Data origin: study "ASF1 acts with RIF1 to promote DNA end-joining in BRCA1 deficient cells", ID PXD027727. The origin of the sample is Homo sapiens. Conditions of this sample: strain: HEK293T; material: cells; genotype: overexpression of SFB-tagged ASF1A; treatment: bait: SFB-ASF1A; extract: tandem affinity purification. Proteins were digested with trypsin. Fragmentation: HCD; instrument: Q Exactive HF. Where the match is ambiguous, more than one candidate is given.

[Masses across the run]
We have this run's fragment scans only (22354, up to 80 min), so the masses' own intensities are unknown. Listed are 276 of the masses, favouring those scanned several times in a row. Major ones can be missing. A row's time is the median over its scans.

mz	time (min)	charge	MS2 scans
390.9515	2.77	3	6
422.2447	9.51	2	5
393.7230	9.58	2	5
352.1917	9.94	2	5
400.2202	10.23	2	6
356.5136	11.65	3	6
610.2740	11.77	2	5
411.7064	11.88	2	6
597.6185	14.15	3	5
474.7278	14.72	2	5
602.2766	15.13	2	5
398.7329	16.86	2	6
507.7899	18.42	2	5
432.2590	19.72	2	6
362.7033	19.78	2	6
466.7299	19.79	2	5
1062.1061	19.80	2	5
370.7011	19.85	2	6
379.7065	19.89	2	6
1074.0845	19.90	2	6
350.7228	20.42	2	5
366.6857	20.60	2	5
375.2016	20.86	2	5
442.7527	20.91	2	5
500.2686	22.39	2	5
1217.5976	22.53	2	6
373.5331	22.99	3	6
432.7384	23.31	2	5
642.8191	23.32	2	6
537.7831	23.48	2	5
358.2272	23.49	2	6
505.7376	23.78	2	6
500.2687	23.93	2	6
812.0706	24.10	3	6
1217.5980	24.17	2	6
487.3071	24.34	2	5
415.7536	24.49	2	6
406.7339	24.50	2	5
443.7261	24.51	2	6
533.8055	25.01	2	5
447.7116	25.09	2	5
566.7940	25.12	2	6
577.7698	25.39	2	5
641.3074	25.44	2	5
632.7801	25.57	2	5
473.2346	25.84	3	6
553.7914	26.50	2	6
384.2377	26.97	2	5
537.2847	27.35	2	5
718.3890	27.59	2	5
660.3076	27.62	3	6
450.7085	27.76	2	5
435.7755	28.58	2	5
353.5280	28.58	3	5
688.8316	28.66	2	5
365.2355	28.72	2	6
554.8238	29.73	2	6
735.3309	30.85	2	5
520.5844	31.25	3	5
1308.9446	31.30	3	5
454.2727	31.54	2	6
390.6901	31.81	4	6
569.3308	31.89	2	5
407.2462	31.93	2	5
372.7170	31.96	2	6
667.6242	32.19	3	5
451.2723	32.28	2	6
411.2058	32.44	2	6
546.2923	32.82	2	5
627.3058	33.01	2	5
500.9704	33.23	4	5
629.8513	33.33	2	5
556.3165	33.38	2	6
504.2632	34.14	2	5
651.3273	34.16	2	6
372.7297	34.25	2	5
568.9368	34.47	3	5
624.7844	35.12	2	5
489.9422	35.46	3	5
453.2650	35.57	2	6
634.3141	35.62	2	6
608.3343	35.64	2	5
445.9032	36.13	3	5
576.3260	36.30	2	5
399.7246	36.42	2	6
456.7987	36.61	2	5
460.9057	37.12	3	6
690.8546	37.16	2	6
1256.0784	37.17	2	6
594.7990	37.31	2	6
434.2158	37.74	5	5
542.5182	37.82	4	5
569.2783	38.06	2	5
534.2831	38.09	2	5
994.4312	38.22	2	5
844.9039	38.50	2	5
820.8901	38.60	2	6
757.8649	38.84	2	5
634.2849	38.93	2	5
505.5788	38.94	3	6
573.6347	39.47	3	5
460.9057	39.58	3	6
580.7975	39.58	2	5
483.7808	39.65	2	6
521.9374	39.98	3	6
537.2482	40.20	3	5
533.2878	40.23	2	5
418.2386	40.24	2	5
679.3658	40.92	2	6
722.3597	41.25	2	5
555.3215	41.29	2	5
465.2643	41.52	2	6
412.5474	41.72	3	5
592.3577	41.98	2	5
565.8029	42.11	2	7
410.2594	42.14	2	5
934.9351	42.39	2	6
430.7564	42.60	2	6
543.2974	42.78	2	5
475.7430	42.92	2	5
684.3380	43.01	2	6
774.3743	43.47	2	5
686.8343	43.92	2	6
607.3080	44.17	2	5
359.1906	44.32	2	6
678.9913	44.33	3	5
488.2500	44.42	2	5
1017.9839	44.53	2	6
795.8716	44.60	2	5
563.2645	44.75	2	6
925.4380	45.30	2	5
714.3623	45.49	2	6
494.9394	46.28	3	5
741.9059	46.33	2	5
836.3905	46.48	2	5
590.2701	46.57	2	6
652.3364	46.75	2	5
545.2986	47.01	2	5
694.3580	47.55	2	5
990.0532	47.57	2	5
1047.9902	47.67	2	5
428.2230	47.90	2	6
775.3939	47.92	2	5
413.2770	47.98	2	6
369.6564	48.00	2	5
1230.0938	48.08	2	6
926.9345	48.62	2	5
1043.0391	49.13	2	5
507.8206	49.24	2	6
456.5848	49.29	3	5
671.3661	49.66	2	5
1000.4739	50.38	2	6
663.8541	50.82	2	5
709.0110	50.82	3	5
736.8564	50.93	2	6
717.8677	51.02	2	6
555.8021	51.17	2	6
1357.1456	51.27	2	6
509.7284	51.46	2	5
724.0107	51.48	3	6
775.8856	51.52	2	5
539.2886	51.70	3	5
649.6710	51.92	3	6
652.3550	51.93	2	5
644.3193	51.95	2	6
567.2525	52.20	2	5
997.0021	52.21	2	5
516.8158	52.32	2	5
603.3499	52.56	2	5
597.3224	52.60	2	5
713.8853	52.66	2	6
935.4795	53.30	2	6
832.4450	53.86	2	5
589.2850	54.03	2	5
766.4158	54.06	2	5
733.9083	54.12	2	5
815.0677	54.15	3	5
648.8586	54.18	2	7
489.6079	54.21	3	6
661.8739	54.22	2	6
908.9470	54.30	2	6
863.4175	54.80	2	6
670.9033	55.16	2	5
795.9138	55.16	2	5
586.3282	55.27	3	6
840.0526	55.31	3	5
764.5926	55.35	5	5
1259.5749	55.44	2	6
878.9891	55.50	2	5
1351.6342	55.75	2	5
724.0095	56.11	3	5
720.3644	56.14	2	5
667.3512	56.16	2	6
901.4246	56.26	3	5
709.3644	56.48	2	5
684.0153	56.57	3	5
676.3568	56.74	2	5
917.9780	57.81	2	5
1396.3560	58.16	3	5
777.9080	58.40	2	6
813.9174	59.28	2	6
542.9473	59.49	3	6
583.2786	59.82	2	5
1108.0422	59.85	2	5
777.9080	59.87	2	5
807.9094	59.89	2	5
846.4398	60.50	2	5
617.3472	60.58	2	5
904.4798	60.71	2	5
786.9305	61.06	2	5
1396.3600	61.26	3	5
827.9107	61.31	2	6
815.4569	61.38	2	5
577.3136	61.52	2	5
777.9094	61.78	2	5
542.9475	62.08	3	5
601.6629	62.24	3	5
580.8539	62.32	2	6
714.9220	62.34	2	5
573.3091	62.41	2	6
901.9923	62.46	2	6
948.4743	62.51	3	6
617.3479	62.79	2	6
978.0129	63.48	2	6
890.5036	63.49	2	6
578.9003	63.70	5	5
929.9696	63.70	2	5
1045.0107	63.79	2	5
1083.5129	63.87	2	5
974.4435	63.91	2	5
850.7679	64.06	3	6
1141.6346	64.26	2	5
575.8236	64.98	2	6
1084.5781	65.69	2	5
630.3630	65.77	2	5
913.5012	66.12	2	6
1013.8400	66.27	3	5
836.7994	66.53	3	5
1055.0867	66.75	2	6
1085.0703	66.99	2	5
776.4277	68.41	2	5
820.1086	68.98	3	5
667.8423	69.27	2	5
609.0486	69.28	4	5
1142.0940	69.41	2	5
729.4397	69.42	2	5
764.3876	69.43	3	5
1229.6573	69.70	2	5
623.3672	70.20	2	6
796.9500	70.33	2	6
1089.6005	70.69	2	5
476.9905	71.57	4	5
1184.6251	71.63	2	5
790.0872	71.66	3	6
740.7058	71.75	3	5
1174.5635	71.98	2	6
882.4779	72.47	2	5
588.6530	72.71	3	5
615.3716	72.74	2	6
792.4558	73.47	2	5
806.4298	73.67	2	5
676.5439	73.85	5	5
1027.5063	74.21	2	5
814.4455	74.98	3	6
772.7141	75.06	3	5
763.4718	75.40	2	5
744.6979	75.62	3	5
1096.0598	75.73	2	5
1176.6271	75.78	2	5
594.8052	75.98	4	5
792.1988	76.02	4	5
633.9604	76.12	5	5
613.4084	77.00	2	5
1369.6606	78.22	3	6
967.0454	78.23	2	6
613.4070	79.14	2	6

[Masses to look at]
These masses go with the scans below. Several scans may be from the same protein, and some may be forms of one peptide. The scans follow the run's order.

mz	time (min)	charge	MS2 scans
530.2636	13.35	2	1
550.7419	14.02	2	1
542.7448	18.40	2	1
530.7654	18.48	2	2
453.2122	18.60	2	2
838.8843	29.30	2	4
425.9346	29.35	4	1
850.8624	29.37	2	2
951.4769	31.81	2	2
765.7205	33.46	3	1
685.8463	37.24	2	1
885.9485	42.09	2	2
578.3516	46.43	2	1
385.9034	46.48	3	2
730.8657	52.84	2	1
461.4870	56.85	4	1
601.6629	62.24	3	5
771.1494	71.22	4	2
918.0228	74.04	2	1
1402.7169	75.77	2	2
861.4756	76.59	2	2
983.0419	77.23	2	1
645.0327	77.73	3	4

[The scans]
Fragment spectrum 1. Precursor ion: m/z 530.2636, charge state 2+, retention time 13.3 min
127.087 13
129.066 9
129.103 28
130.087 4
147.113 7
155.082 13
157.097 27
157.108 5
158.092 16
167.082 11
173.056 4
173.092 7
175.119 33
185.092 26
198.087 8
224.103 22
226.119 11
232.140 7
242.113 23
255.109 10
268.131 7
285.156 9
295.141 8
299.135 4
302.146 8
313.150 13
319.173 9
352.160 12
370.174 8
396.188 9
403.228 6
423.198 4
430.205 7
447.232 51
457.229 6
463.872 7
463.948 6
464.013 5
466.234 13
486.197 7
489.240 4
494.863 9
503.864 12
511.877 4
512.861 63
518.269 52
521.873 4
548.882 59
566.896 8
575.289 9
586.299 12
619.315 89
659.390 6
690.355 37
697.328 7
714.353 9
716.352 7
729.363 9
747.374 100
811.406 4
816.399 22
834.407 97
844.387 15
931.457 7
Suggested sequence: AGPSGATAGASGR
Estimated confidence: 99%
Protein: Proline-rich protein 12 (PRR12, Q9ULL5)
Ions assigned:
int GP-CO 127.087
b2 129.066
int GP 155.082
int PS-CO 157.097
y1-H2O 157.108
y1-NH3 158.092
int PS-H2O 167.082
int AT 173.092
y1 175.119
int PS 185.092
int GPS-H2O 224.103
b3 226.119
y2 232.140
int GPS 242.113
a4 285.156
b4-H2O 295.141
int GPSG 299.135
y3-NH3 302.146
b4 313.150
y3 319.173
b5-H2O 352.160
b5 370.174
b6-H2O 423.198
y5-NH3 430.205
y5 447.232
y11-H2O(2+) 457.229
y11(2+) 466.234
y6 518.269
y7 619.315
y8 690.355
y9-H2O 729.363
y9 747.374
y10-H2O 816.399
y10 834.407
y11 931.457

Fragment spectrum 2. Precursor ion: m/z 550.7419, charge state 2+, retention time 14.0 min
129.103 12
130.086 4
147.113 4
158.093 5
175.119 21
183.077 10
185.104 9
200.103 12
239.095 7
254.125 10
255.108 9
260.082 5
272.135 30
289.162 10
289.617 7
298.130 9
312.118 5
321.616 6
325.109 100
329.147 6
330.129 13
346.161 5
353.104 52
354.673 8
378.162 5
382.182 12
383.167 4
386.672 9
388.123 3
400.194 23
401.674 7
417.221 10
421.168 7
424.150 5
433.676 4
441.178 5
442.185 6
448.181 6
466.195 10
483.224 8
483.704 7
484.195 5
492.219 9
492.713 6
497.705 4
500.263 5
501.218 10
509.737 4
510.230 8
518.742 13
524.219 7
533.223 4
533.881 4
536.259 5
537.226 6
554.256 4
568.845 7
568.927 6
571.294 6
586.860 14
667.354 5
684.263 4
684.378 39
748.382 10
Suggested sequence: AQEIAM(+15.99)QNR + an aluminium ion in place of three protons (+23.958 Da) (site open)
Estimated confidence: 90%
Protein: Methylcrotonoyl-CoA carboxylase beta chain, mitochondrial (MCCC2, Q9HCC0)
Ions assigned:
y1-NH3 158.093
y1 175.119
b2-NH3 183.077
b2 200.103
y2-NH3 272.135
y2 289.162
a3 325.109
b3 353.104
y3-NH3 400.194
y3 417.221
y7-H2O(2+) 442.185
b4-H2O 448.181
precursor-CH4SO(2+) 518.742
b5 537.226
y5-CH4SO 571.294
b6 684.263
y6-CH4SO 684.378
y6 748.382

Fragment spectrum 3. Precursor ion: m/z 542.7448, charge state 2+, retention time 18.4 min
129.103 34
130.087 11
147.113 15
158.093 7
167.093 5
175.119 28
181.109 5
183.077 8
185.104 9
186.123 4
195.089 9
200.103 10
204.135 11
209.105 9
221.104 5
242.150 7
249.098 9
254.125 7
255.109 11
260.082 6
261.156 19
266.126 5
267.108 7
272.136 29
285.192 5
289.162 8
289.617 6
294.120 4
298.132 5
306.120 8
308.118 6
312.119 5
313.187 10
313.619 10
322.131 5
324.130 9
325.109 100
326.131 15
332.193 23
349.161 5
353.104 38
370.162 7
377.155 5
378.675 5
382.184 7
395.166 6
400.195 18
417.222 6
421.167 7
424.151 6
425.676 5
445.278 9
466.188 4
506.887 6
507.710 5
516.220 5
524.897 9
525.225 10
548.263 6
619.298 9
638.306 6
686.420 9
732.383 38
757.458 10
Against scan 2, the neutral mass is about 15.99 Da lighter. Recurring here: scan 2's b2, b3, y1, y2 and y3. Shifted by that mass: that scan's y6 to 732.383.
Suggested sequence: AQEIAMQNR + an aluminium ion in place of three protons (+23.958 Da) (site open)
Estimated confidence: 90%
Protein: Methylcrotonoyl-CoA carboxylase beta chain, mitochondrial (MCCC2, Q9HCC0)
Ions assigned:
y1-NH3 158.093
y1 175.119
b2-NH3 183.077
b2 200.103
y2-NH3 272.136
y2 289.162
a3 325.109
b3 353.104
y3-NH3 400.195
y3 417.222
b4 466.188
y4 548.263
y5 619.298
y6 732.383

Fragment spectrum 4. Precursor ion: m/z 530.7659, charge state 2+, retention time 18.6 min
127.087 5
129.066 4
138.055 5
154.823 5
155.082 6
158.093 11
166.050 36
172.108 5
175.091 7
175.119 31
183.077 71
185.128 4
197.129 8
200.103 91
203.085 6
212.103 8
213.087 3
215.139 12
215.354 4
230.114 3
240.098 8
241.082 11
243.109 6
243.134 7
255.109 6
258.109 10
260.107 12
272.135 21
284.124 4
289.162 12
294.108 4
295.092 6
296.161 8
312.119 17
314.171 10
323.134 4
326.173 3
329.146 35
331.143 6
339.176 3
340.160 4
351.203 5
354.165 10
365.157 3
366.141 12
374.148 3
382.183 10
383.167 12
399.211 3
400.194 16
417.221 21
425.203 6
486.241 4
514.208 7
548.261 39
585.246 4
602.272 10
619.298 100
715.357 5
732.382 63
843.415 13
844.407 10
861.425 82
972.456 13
Against scan 3, the neutral mass is about 23.96 Da lighter. Recurring here: that scan's b2, y1, y2, y3, y4, y5 and y6. Shifted by that mass: that scan's b3 to 329.146.
Suggested sequence: AQEIAMQNR
Estimated confidence: 99%
Protein: Methylcrotonoyl-CoA carboxylase beta chain, mitochondrial (MCCC2, Q9HCC0)
Ions assigned:
y1-NH3 158.093
a2 172.108
int AM-CO 175.091
y1 175.119
b2-NH3 183.077
int IA 185.128
b2 200.103
int AM 203.085
int EI-CO 215.139
int QE-CO 230.114
int QE-H2O 240.098
int QN 243.109
int EI 243.134
int QE 258.109
int MQ 260.107
y2-NH3 272.135
y2 289.162
int EIA-H2O 296.161
b3-NH3 312.119
int EIA 314.171
b3 329.146
int AMQ 331.143
int MQN 374.148
y3-H2O 399.211
y3-NH3 400.194
y3 417.221
b4-NH3 425.203
y8-H2O(2+) 486.241
y4 548.261
y5-NH3 602.272
y5 619.298
y6-NH3 715.357
y6 732.382
y7-H2O 843.415
y7 861.425
y8-NH3 972.456

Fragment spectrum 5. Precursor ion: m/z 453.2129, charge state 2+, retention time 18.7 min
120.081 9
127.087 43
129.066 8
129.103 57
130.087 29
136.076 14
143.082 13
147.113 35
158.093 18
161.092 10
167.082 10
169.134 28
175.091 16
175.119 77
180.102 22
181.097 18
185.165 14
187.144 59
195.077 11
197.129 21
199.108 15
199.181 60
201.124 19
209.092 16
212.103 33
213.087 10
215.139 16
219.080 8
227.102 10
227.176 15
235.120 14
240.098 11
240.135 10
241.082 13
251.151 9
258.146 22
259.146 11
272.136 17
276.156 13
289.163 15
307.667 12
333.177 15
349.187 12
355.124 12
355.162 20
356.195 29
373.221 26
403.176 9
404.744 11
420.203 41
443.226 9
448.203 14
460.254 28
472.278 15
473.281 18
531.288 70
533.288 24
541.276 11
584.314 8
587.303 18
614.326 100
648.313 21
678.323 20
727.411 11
Suggested sequence: QEDIMNR
Estimated confidence: 99%
Protein: Nuclear pore complex protein Nup88 (NUP88, Q99567)
Ions assigned:
y1-NH3 158.093
y1 175.119
b2-H2O 240.098
b2-NH3 241.082
y2-NH3 272.136
y2 289.163
b3-H2O 355.124
y3-NH3 403.176
y3 420.203
y4 533.288
y5 648.313
Likely also present: LLM(+15.99)ASPTR, 2+, precursor 452.75. Ions: b2 227.176, y3 373.221, y4 460.254, y5 531.288, y6 678.323

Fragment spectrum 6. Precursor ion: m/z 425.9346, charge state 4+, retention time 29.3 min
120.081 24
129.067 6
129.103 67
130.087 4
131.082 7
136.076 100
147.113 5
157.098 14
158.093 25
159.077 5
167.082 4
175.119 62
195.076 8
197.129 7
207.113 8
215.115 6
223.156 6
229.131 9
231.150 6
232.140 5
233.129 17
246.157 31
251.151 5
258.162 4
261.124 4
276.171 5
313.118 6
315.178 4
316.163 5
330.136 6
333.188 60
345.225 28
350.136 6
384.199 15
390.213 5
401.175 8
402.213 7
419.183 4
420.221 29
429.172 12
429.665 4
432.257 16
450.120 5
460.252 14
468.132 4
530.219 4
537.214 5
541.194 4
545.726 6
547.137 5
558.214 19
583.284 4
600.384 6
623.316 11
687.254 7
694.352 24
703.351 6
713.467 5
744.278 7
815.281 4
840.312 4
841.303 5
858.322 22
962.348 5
Suggested sequence: KFEEEGNPYYSSAR + an aluminium ion in place of three protons (+23.958 Da) (site open)
Estimated confidence: 90%
Protein: Methylcrotonoyl-CoA carboxylase beta chain, mitochondrial (MCCC2, Q9HCC0)
Ions assigned:
Imm-F 120.081
int SA-CO 131.082
Imm-Y 136.076
y1-NH3 158.093
int SA 159.077
y1 175.119
y2-NH3 229.131
int PY-CO 233.129
y2 246.157
b2-H2O 258.162
int PY 261.124
b2 276.171
y3-H2O 315.178
y3-NH3 316.163
y3 333.188
a3 401.175
y4-H2O 402.213
y4 420.221
b3 429.172
b7(2+) 429.665
a4 530.219
b4 558.214
y5 583.284
b5 687.254
b6 744.278
b7-H2O 840.312
b7-NH3 841.303
b7 858.322

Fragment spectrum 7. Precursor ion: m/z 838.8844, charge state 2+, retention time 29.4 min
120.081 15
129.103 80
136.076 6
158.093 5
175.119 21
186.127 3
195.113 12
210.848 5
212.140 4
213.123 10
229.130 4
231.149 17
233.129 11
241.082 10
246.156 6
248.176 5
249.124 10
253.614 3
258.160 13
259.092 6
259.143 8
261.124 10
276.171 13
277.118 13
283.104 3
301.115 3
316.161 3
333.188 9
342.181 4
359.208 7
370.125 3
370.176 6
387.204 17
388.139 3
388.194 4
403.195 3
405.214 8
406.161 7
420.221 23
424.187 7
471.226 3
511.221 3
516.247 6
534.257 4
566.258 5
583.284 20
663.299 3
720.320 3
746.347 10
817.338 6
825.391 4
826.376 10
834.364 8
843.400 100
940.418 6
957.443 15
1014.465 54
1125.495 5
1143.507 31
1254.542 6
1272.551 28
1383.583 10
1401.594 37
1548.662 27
Relative to scan 6, the neutral mass is about 23.96 Da lighter. Recurring here: that scan's b2, y1, y2, y3, y4 and y5. Shifted by that mass: scan 6's b3 to 405.214, b4 to 534.257, b5 to 663.299, b6 to 720.320, b7 to 834.364.
Suggested sequence: KFEEEGNPYYSSAR
Estimated confidence: 99%
Protein: Methylcrotonoyl-CoA carboxylase beta chain, mitochondrial (MCCC2, Q9HCC0)
Ions assigned:
Imm-F 120.081
Imm-Y 136.076
y1-NH3 158.093
y1 175.119
y2-NH3 229.130
int PY-CO 233.129
int EE-H2O 241.082
y2 246.156
a2 248.176
int FE-CO 249.124
b2-H2O 258.160
int EE 259.092
b2-NH3 259.143
int PY 261.124
b2 276.171
int FE 277.118
int EGN-H2O 283.104
int EGN 301.115
y3-NH3 316.161
y3 333.188
int EEE-H2O 370.125
b3-H2O 387.204
int EEE 388.139
y4-NH3 403.195
b3 405.214
int FEE 406.161
y4 420.221
int PYY 424.187
int PYYS 511.221
b4-H2O 516.247
b4 534.257
y5-NH3 566.258
y5 583.284
b5 663.299
b6 720.320
y6 746.347
b7-NH3 817.338
y7-H2O 825.391
y7-NH3 826.376
b7 834.364
y7 843.400
y8-NH3 940.418
y8 957.443
y9 1014.465
y10-H2O 1125.495
y10 1143.507
y11-H2O 1254.542
y11 1272.551
y12-H2O 1383.583
y12 1401.594
y13 1548.662

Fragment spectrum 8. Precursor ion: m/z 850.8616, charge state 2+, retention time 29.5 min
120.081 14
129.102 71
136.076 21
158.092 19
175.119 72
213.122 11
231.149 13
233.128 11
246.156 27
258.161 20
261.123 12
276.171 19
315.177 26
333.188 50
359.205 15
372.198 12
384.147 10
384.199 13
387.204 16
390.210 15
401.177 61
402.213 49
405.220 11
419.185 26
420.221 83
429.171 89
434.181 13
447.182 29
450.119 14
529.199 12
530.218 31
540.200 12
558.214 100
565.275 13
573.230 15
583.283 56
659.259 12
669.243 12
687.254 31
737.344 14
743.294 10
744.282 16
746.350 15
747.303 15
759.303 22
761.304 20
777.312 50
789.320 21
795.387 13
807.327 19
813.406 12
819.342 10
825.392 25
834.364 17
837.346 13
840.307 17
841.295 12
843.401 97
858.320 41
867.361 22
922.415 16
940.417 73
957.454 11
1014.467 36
Same neutral mass as scan 6, at another charge and at about the same time. The peaks in common include that scan's b5, b6, b7, y1, y2, y3, y4 and y5.
Suggested sequence: KFEEEGNPYYSSAR with an aluminium ion in place of three protons (+23.958 Da); the site is not settled
Estimated confidence: 90%
Protein: Methylcrotonoyl-CoA carboxylase beta chain, mitochondrial (MCCC2, Q9HCC0)
Ions assigned:
Imm-F 120.081
Imm-Y 136.076
y1-NH3 158.092
y1 175.119
int PY-CO 233.128
y2 246.156
b2-H2O 258.161
int PY 261.123
b2 276.171
y3-H2O 315.177
y3 333.188
a3 401.177
y4-H2O 402.213
y4 420.221
b3 429.171
a4 530.218
b4-H2O 540.200
b4 558.214
y5-H2O 565.275
y5 583.283
a5 659.259
b5-H2O 669.243
b5 687.254
b6 744.282
y6 746.350
y7-H2O 825.392
b7-H2O 840.307
b7-NH3 841.295
y7 843.401
b7 858.320
y8-NH3 940.417
y9 1014.467

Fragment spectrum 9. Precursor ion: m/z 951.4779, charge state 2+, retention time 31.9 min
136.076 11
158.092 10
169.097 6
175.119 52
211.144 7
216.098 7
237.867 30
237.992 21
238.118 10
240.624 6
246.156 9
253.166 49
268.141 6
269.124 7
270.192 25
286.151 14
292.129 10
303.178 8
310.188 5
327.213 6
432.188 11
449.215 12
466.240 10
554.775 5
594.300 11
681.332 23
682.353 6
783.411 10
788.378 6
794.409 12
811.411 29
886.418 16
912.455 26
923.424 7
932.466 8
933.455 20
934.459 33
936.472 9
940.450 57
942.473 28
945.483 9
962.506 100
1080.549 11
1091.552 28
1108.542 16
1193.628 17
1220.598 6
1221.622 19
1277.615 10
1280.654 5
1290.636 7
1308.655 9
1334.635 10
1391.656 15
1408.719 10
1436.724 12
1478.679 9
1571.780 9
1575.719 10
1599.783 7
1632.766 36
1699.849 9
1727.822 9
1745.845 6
Suggested sequence: LRGPSGGGEEPALSQYQR
Estimated confidence: 99%
Protein: Nuclear pore complex protein Nup88 (NUP88, Q99567)
Ions assigned:
Imm-Y 136.076
y1-NH3 158.092
int PA 169.097
y1 175.119
int SQ 216.098
b2-NH3 253.166
b2 270.192
y2-NH3 286.151
int QY 292.129
y2 303.178
b3-NH3 310.188
b3 327.213
y3-NH3 449.215
y3 466.240
b12(2+) 554.775
y4 594.300
y5 681.332
b8 682.353
a9 783.411
y15(2+) 788.378
y6 794.409
b9 811.411
y17-NH3(2+) 886.418
a10 912.455
b10-NH3 923.424
b10 940.450
precursor-H2O(2+) 942.473
y8-NH3 945.483
y8 962.506
a12 1080.549
y9 1091.552
b12 1108.542
a13 1193.628
y10 1220.598
b13 1221.622
y11 1277.615
a14 1280.654
b14-H2O 1290.636
b14 1308.655
y12 1334.635
y13 1391.656
a15 1408.719
b15 1436.724
y14 1478.679
a16 1571.780
y15 1575.719
b16 1599.783
y16 1632.766
a17 1699.849
b17 1727.822

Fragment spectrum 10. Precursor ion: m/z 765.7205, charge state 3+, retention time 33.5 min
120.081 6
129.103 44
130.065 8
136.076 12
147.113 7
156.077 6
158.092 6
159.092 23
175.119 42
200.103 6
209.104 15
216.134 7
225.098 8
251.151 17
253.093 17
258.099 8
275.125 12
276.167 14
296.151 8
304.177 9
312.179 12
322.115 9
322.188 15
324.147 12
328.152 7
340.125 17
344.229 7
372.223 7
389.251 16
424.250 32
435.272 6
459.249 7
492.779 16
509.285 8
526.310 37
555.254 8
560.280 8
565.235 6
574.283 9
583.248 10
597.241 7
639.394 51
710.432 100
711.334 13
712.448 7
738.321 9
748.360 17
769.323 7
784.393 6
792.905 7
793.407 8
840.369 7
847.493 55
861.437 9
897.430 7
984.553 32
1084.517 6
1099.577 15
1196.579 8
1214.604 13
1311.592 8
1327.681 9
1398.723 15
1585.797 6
Suggested sequence: KSGVSDHWALDDHHALHLTR
Estimated confidence: 99%
Protein: Methylcrotonoyl-CoA carboxylase beta chain, mitochondrial (MCCC2, Q9HCC0)
Ions assigned:
y1-NH3 158.092
Imm-W 159.092
y1 175.119
int HA 209.104
b2 216.134
int DH-CO 225.098
int LH 251.151
int DH 253.093
int HH 275.125
y2 276.167
int HW-CO 296.151
int SDH-H2O 322.115
int HAL 322.188
int HW 324.147
int SDH 340.125
a4 344.229
b4 372.223
y3 389.251
y7(2+) 424.250
int ALHL 435.272
int HHAL 459.249
y8(2+) 492.779
y4-NH3 509.285
y4 526.310
b6 574.283
y5 639.394
y6 710.432
y13-NH3(2+) 784.393
y13(2+) 792.905
y13(2+) iso1 793.407
y7 847.493
y14(2+) 861.437
b8 897.430
y8 984.553
y9 1099.577
b11 1196.579
y10 1214.604
b12 1311.592
y11 1327.681
y12 1398.723

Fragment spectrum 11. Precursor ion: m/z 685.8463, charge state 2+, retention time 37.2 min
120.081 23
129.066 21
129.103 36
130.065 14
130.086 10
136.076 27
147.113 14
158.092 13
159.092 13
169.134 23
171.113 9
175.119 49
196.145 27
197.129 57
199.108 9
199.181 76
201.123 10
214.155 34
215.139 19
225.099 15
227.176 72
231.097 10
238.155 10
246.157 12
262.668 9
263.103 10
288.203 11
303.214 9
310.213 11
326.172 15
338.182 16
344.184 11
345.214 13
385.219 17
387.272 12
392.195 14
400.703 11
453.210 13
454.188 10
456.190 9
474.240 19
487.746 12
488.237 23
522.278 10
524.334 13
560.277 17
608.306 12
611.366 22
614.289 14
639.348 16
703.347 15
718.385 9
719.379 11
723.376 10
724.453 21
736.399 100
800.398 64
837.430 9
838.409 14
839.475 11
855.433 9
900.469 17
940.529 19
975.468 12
Suggested sequence: QINDIRN(+0.98)HVNF
Estimated confidence: 55%
Protein: Nuclear pore complex protein Nup88 (NUP88, Q99567), if the peptide is right
Ions assigned:
Imm-F 120.081
a2 214.155
y2-NH3 263.103
b3-H2O 338.182
b4-H2O 453.210
b4-NH3 454.188
b8-H2O(2+) 487.746
b8-NH3(2+) 488.237
b6-NH3 723.376
b7-H2O 837.430
b7-NH3 838.409
b7 855.433
y7 900.469
b8-NH3 975.468

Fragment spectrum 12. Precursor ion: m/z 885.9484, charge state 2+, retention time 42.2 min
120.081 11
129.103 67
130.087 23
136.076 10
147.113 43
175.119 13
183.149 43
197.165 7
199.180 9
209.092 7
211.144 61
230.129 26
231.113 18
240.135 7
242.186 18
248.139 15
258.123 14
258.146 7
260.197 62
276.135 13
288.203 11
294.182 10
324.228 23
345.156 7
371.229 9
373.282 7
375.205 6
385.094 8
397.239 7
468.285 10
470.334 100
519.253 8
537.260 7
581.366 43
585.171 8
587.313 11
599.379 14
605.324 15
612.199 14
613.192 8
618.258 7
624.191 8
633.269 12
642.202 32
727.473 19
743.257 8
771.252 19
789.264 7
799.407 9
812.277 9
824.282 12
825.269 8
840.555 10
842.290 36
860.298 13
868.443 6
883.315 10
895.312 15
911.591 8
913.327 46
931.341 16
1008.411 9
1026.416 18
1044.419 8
Suggested sequence: QFSSADEAALKEPIIK with an aluminium ion in place of three protons (+23.958 Da); the site is not settled
Estimated confidence: 90%
Protein: Methylcrotonoyl-CoA carboxylase beta chain, mitochondrial (MCCC2, Q9HCC0)
Ions assigned:
Imm-F 120.081
y1-H2O 129.103
y1-NH3 130.087
y1 147.113
int PI-CO 183.149
int PI 211.144
int KE-H2O 240.135
y2-H2O 242.186
a2 248.139
b2-H2O 258.123
int KE 258.146
y2 260.197
b2 276.135
int PII 324.228
b3-H2O 345.156
int LKE 371.229
y3 373.282
int SSAD(+23.96) 385.094
int LKEP 468.285
y4 470.334
y5-H2O 581.366
y5 599.379
y6 727.473
b7-H2O 771.252
b7 789.264
y7 840.555
b8-H2O 842.290
b8 860.298
y8 911.591
b9-H2O 913.327
b9 931.341
b10-H2O 1026.416
b10 1044.419

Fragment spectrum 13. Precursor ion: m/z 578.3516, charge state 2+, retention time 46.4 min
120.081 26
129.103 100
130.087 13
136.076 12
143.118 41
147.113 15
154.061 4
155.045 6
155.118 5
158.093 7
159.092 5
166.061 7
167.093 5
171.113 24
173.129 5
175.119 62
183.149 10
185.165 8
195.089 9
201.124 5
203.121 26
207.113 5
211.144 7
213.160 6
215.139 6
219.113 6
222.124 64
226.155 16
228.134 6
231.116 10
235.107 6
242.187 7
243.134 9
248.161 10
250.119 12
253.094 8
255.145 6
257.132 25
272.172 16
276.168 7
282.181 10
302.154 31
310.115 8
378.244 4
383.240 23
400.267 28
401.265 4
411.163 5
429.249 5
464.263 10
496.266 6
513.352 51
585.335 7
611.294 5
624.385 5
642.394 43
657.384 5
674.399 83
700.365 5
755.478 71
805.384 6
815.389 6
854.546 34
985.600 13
Suggested sequence: GLMVLELPKR
Estimated confidence: 99%
Protein: Nuclear pore complex protein Nup88 (NUP88, Q99567)
Ions assigned:
a2 143.118
y1-NH3 158.093
b2 171.113
y1 175.119
b3 302.154
y6(2+) 378.244
y3-NH3 383.240
y3 400.267
y4 513.352
y5-H2O 624.385
y5 642.394
y6 755.478
y7 854.546

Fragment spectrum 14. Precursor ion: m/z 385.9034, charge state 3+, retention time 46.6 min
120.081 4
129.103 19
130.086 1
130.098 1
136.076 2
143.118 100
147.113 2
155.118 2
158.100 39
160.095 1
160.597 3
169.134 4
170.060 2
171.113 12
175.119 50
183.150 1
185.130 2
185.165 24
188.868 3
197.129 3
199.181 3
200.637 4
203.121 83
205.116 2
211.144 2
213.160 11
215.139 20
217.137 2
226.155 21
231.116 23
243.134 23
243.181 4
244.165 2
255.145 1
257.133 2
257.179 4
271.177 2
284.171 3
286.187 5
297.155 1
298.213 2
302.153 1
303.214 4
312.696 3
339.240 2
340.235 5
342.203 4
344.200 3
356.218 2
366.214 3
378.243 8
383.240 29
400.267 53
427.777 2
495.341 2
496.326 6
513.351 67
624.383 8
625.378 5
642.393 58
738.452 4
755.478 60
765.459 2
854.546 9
The same neutral mass as scan 13, in a different charge state and at about the same time. The peaks in common include that scan's b3, y1, y3, y4, y5, y6, y6(2+) and y7.
Suggested sequence: GLMVLELPKR
Estimated confidence: 99%
Protein: Nuclear pore complex protein Nup88 (NUP88, Q99567)
Ions assigned:
a2 143.118
b2 171.113
y1 175.119
int LP-CO 183.150
int VL-CO 185.165
y3(2+) 200.637
int MV-CO 203.121
int LP 211.144
int VL 213.160
int LE-CO 215.139
int PK 226.155
int MV 231.116
int LE 243.134
y4(2+) 257.179
y2-NH3 286.187
b3 302.153
y2 303.214
y5-H2O(2+) 312.696
int LPK 339.240
int VLE 342.203
int LMV 344.200
int LEL 356.218
y6(2+) 378.243
y3-NH3 383.240
y3 400.267
y7(2+) 427.777
y4-H2O 495.341
y4-NH3 496.326
y4 513.351
y5-H2O 624.383
y5 642.393
y6-NH3 738.452
y6 755.478
y7 854.546

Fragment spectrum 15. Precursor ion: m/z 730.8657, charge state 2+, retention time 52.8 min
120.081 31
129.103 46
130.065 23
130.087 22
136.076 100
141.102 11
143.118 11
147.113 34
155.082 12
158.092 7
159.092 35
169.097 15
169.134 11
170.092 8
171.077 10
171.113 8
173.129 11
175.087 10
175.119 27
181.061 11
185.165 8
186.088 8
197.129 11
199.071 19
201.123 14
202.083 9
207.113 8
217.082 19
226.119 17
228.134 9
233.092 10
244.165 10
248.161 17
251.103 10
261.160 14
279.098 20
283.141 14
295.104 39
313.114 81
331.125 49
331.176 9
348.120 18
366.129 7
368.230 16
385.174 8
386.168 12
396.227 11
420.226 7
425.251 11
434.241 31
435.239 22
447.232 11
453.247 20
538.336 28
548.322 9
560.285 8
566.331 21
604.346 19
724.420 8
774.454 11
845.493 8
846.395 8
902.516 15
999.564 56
Suggested sequence: ESNMPGAGLGIWTK
Estimated confidence: 99%
Protein: Histone-lysine N-methyltransferase MECOM (MECOM, Q03112)
Ions assigned:
y1-H2O 129.103
y1-NH3 130.087
y1 147.113
Imm-W 159.092
int GAG 186.088
b2-H2O 199.071
b2 217.082
int PGA 226.119
int GLG 228.134
y2 248.161
int PGAG 283.141
b3-H2O 313.114
b3 331.125
int PGAGL 396.227
y3 434.241
int PGAGLG 453.247
y5 604.346
y7 774.454
y8 845.493
y9 902.516
y10 999.564

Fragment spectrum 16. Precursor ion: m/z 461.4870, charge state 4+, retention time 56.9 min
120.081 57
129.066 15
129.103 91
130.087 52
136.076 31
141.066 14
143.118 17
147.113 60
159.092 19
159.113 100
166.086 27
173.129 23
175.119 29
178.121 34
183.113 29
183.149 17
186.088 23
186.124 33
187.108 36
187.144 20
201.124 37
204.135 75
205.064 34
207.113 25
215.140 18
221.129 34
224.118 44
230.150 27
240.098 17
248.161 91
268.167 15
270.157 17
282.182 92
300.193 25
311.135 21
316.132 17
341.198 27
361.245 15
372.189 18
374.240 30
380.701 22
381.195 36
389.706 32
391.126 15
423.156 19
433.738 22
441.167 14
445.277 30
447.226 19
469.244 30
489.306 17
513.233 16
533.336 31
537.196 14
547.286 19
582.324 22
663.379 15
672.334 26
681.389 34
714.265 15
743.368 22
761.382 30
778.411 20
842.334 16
Suggested sequence: ISVM(+15.99)GGEQAANVLATITK with an aluminium ion in place of three protons (+23.958 Da) (unlocalised)
Estimated confidence: 90%
Protein: Methylcrotonoyl-CoA carboxylase beta chain, mitochondrial (MCCC2, Q9HCC0)
Ions assigned:
y1-H2O 129.103
y1-NH3 130.087
y1 147.113
a2 173.129
b2-H2O 183.113
b2 201.124
y2-H2O 230.150
y2 248.161
b3-H2O 282.182
b3 300.193
y3 361.245
b4 447.226
y5 533.336
b7 714.265
b8 842.334

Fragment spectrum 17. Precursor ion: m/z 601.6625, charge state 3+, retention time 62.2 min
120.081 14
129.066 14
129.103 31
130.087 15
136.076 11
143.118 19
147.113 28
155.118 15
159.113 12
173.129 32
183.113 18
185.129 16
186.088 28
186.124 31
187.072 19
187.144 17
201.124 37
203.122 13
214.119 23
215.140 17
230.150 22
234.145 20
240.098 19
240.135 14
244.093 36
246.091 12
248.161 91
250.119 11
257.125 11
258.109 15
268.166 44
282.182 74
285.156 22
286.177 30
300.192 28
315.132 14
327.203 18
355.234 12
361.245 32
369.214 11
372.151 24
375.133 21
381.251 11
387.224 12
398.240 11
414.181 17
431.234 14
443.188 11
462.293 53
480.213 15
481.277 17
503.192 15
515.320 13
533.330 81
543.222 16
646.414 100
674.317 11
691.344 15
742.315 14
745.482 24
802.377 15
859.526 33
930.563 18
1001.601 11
Against scan 16, the neutral mass is about 39.95 Da lighter. Shared peaks include scan 16's b2, b3, y1, y2, y3 and y5. Moved by the same mass: that scan's b7 to 674.317, b8 to 802.377.
Suggested sequence: ISVMGGEQAANVLATITK
Estimated confidence: 99%
Protein: Methylcrotonoyl-CoA carboxylase beta chain, mitochondrial (MCCC2, Q9HCC0)
Ions assigned:
y1-H2O 129.103
y1-NH3 130.087
y1 147.113
a2 173.129
b2-H2O 183.113
int LA 185.129
int AN 186.088
int NV-CO 186.124
int GE 187.072
int TI-CO 187.144
b2 201.124
int NV 214.119
int TI 215.140
y2-H2O 230.150
int EQ-H2O 240.098
int GGE 244.093
int MGG 246.091
y2 248.161
int AAN 257.125
int EQ 258.109
int LAT-H2O 268.166
b3-H2O 282.182
int ANV 285.156
int LAT 286.177
b3 300.192
int GEQ 315.132
int NVL 327.203
y3 361.245
int GGEQ 372.151
int MGGE 375.133
int ATIT 387.224
int ANVL 398.240
b4 431.234
y4 462.293
y5-H2O 515.320
y5 533.330
y6 646.414
b7 674.317
y7 745.482
b8 802.377
y8 859.526
y9 930.563
y10 1001.601

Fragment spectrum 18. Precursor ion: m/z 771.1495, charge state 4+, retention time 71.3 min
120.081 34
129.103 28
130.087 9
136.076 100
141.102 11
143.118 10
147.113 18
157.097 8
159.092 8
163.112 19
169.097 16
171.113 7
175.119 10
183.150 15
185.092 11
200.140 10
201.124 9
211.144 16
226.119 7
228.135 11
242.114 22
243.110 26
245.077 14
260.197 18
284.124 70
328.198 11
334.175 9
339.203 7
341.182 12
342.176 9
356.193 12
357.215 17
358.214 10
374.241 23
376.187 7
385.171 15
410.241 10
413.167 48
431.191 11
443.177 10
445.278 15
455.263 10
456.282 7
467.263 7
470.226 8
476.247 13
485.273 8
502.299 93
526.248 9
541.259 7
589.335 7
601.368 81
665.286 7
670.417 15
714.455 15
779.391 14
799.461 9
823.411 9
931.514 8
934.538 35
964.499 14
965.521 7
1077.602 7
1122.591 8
Suggested sequence: KLDVTIEPSEEPLFPADELYGIVGANLK and an aluminium ion in place of three protons (+23.958 Da), position not fixed by the fragments
Estimated confidence: 40%
Protein: Methylcrotonoyl-CoA carboxylase beta chain, mitochondrial (MCCC2, Q9HCC0), if the peptide is right
Ions assigned:
Imm-F 120.081
y1-H2O 129.103
y1-NH3 130.087
Imm-Y 136.076
int PA-CO 141.102
int GI-CO 143.118
y1 147.113
int VG 157.097
int PA 169.097
int GI 171.113
int PL-CO 183.150
int PS 185.092
int NL-CO 200.140
int VT 201.124
int PL 211.144
int NL 228.135
int GAN 243.110
int DE 245.077
y2 260.197
int PAD 284.124
int LYG 334.175
b3-H2O 339.203
int VGAN 342.176
int GANL 356.193
b3 357.215
int PLF 358.214
y3 374.241
int PADE 413.167
int FPAD 431.191
int PSEE 443.177
y4 445.278
int PLFP 455.263
b4 456.282
y5-NH3 485.273
y5 502.299
int PADEL 526.248
y6 601.368
b6 670.417
y7 714.455
b7 823.411
y9 934.538

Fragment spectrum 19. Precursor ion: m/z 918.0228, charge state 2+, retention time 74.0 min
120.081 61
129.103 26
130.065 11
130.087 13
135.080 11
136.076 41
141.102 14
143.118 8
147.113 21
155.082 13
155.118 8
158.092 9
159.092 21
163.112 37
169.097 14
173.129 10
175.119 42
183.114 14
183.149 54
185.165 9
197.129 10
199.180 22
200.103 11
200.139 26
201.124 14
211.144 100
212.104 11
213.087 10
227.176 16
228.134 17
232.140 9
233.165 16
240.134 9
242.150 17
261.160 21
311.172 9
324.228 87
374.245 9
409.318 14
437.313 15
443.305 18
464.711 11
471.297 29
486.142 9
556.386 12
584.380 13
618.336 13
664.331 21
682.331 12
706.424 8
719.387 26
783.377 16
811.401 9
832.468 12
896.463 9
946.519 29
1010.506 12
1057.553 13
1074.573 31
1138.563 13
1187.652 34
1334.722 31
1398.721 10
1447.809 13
Suggested sequence: IPLLFLQNITGFM(+15.99)VGR
Estimated confidence: 99%
Protein: Methylcrotonoyl-CoA carboxylase beta chain, mitochondrial (MCCC2, Q9HCC0)
Ions assigned:
Imm-F 120.081
y1-NH3 158.092
y1 175.119
a2 183.149
b2 211.144
y2 232.140
b3 324.228
int LLF 374.245
a4 409.318
b4 437.313
int PLLF 471.297
a5 556.386
b5 584.380
y6-CH4SO 618.336
y6 682.331
y7-CH4SO 719.387
y7 783.377
y8-CH4SO 832.468
y8 896.463
y9 1010.506
y10-CH4SO 1074.573
y10 1138.563
y11-CH4SO 1187.652
y12-CH4SO 1334.722
y12 1398.721
y13-CH4SO 1447.809

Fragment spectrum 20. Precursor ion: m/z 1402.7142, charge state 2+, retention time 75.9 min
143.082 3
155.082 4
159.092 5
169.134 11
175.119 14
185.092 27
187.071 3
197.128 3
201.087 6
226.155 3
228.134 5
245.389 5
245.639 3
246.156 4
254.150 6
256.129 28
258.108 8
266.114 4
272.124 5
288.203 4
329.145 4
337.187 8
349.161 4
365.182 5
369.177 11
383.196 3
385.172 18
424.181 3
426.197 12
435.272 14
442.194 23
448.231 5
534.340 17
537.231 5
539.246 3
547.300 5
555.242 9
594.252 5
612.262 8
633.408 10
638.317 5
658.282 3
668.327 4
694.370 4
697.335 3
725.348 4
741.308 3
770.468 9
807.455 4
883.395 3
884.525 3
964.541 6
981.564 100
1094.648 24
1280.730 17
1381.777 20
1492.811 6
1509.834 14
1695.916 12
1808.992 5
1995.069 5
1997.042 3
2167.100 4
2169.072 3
Suggested sequence: (+42.01)-AAAEGPVGDGELWQTWLPNHVVFLR
Estimated confidence: 99%
Protein: Nuclear pore complex protein Nup88 (NUP88, Q99567)
Ions assigned:
int AA 143.082
int GP 155.082
Imm-W 159.092
int PV-CO 169.134
y1 175.119
b2 185.092
int EG 187.071
int PV 197.128
int AE 201.087
a3 228.134
int GPV 254.150
b3 256.129
int AEG 258.108
int AAE 272.124
y2 288.203
int AAEG 329.145
int PNH 349.161
int PVGD 369.177
int EGPV 383.196
b4 385.172
b5-H2O 424.181
int PVGDG 426.197
y3 435.272
b5 442.194
int PNHV 448.231
y4 534.340
b6 539.246
int PNHVV 547.300
int PVGDGE 555.242
y5 633.408
b7 638.317
int PNHVVF 694.370
y6 770.468
y8-NH3 964.541
y8 981.564
y9 1094.648
y10 1280.730
y11 1381.777
y12-NH3 1492.811
y12 1509.834
y13 1695.916
y14 1808.992
y16 1995.069
y18 2167.100

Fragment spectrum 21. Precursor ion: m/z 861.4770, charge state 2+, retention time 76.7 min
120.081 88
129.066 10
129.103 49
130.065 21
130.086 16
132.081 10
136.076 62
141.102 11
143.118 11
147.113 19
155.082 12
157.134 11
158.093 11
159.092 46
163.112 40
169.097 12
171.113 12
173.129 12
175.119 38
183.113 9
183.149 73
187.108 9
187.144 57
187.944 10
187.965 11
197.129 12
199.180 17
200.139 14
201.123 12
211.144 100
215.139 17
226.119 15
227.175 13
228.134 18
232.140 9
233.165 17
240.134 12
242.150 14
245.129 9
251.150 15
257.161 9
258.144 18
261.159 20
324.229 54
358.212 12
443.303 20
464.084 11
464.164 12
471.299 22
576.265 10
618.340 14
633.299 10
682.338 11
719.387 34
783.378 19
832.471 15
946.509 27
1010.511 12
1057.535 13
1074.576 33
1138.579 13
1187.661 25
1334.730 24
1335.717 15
Compared with scan 19, this peptide measures about 113.09 Da lighter. Recurring here: scan 19's y1, y2, y6, y7, y9 and y10. Shifted by that mass: scan 19's b4 to 324.229 (b3 here), b5 to 471.299 (b4 here).
Suggested sequence: PLLFLQNITGFM(+15.99)VGR
Estimated confidence: 99%
Protein: Methylcrotonoyl-CoA carboxylase beta chain, mitochondrial (MCCC2, Q9HCC0)
Ions assigned:
Imm-F 120.081
y1-NH3 158.093
y1 175.119
a2 183.149
b2 211.144
y2 232.140
b3 324.229
a4 443.303
b4 471.299
y6-CH4SO 618.340
y6 682.338
y7-CH4SO 719.387
y7 783.378
y8-CH4SO 832.471
y9-CH4SO 946.509
y9 1010.511
y10-CH4SO 1074.576
y10 1138.579
y11-CH4SO 1187.661
y12-CH4SO 1334.730

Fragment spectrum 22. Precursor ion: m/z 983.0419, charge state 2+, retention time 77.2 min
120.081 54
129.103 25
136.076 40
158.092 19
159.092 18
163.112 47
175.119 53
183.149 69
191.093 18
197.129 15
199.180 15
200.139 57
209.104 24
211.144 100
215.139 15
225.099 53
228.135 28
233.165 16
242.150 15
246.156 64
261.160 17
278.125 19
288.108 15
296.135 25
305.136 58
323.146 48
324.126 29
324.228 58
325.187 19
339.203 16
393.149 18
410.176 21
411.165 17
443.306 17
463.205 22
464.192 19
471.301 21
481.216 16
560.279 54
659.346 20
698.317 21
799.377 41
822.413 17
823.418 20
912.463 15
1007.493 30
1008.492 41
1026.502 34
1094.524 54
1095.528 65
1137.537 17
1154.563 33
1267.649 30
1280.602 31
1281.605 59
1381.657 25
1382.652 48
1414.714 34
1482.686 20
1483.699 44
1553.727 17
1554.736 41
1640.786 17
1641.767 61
Suggested sequence: NIPLLFLQNITGFM(+31.99)VGR
Estimated confidence: 85%
Protein: Methylcrotonoyl-CoA carboxylase beta chain, mitochondrial (MCCC2, Q9HCC0)
Ions assigned:
Imm-F 120.081
y1-NH3 158.092
y1 175.119
a2 200.139
b2 228.135
int IPL 324.228
b3 325.187
int FM(+31.99)V 410.176
y7 799.377
y8 912.463
y9-H2O 1008.492
y9 1026.502
y10-NH3 1137.537
y10 1154.563
y11 1267.649
y12 1414.714

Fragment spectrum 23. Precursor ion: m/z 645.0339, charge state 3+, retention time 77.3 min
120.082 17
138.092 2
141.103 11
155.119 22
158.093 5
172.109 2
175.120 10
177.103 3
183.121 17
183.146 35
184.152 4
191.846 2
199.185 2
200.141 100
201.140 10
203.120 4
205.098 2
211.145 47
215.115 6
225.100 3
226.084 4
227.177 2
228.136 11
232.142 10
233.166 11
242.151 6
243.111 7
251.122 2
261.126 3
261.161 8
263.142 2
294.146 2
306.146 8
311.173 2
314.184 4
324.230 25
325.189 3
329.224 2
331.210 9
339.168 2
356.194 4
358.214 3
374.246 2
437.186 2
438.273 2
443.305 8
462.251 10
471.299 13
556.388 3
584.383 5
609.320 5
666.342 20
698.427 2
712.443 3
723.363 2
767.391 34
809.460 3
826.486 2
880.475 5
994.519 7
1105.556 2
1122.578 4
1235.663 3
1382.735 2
Relative to scan 22, this peptide measures about 31.99 Da lighter. The peaks in common include scan 22's b2, b3 and y1. Shifted by that mass: scan 22's y7 to 767.391, y8 to 880.475, y9 to 994.519, y10 to 1122.578, y11 to 1235.663.
Suggested sequence: NIPLLFLQNITGFMVGR
Estimated confidence: 99%
Protein: Methylcrotonoyl-CoA carboxylase beta chain, mitochondrial (MCCC2, Q9HCC0)
Ions assigned:
Imm-F 120.082
y1-NH3 158.093
y1 175.120
int GF-CO 177.103
a2 200.141
int GF 205.098
int IP 211.145
y2-NH3 215.115
int LL 227.177
b2 228.136
y2 232.142
int LF-CO 233.166
int LQ 242.151
int QN 243.111
int LF 261.161
int TGF 306.146
y3-NH3 314.184
int IPL 324.230
b3 325.189
y3 331.210
int LQN 356.194
int LLF 374.246
int TGFM 437.186
b4 438.273
y4 462.251
int PLLF 471.299
int PLLFL 584.383
y5 609.320
y6 666.342
b6 698.427
int PLLFLQ 712.443
y7 767.391
y8 880.475
y9 994.519
y10-NH3 1105.556
y10 1122.578
y11 1235.663
y12 1382.735

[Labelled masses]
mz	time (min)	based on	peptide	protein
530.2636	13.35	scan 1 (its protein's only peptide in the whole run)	AGPSGATAGASGR	PRR12 (rests on one peptide)
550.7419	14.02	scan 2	AQEIAM(+15.99)QNR with an aluminium ion in place of three protons (+23.958 Da) (unlocalised)	MCCC2
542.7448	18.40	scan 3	AQEIAMQNR and an aluminium ion in place of three protons (+23.958 Da), position not fixed by the fragments	MCCC2
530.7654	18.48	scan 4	AQEIAMQNR	MCCC2
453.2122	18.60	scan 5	QEDIMNR	NUP88
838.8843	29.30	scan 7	KFEEEGNPYYSSAR	MCCC2
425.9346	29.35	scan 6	KFEEEGNPYYSSAR, carrying an aluminium ion in place of three protons (+23.958 Da) at an undetermined site	MCCC2
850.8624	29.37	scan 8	KFEEEGNPYYSSAR + an aluminium ion in place of three protons (+23.958 Da) (site open)	MCCC2
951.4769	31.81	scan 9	LRGPSGGGEEPALSQYQR	NUP88
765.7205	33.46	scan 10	KSGVSDHWALDDHHALHLTR	MCCC2
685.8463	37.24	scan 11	QINDIRN(+0.98)HVNF (uncertain)	NUP88, if the peptide is right
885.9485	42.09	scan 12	QFSSADEAALKEPIIK and an aluminium ion in place of three protons (+23.958 Da), position not fixed by the fragments	MCCC2
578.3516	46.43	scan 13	GLMVLELPKR	NUP88
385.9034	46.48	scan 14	GLMVLELPKR	NUP88
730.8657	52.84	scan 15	ESNMPGAGLGIWTK	MECOM
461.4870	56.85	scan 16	ISVM(+15.99)GGEQAANVLATITK with an aluminium ion in place of three protons (+23.958 Da); the site is not settled	MCCC2
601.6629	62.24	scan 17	ISVMGGEQAANVLATITK	MCCC2
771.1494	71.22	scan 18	KLDVTIEPSEEPLFPADELYGIVGANLK with an aluminium ion in place of three protons (+23.958 Da) (unlocalised) (only a guess)	MCCC2, if the peptide is right
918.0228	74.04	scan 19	IPLLFLQNITGFM(+15.99)VGR	MCCC2
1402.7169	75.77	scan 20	(+42.01)-AAAEGPVGDGELWQTWLPNHVVFLR	NUP88
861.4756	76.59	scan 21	PLLFLQNITGFM(+15.99)VGR	MCCC2
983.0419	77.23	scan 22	NIPLLFLQNITGFM(+31.99)VGR	MCCC2
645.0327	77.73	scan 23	NIPLLFLQNITGFMVGR	MCCC2

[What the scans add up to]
- Scans 2, 3, 4, 6, 7, 8, 10, 12, 16, 17, 19, 21, 22 and 23: 8 peptides of Methylcrotonoyl-CoA carboxylase beta chain, mitochondrial (MCCC2, Q9HCC0). These scans cover residues 156-164, 269-288, 395-411, 470-487 and 496-525 of its 563 residues. Scan 18 may belong here too.
- Scans 5, 9, 13, 14 and 20: 4 peptides of Nuclear pore complex protein Nup88 (NUP88, Q99567). These scans cover residues 2-26, 83-100, 130-139 and 633-639 of its 741 residues. Scan 11 may belong here too.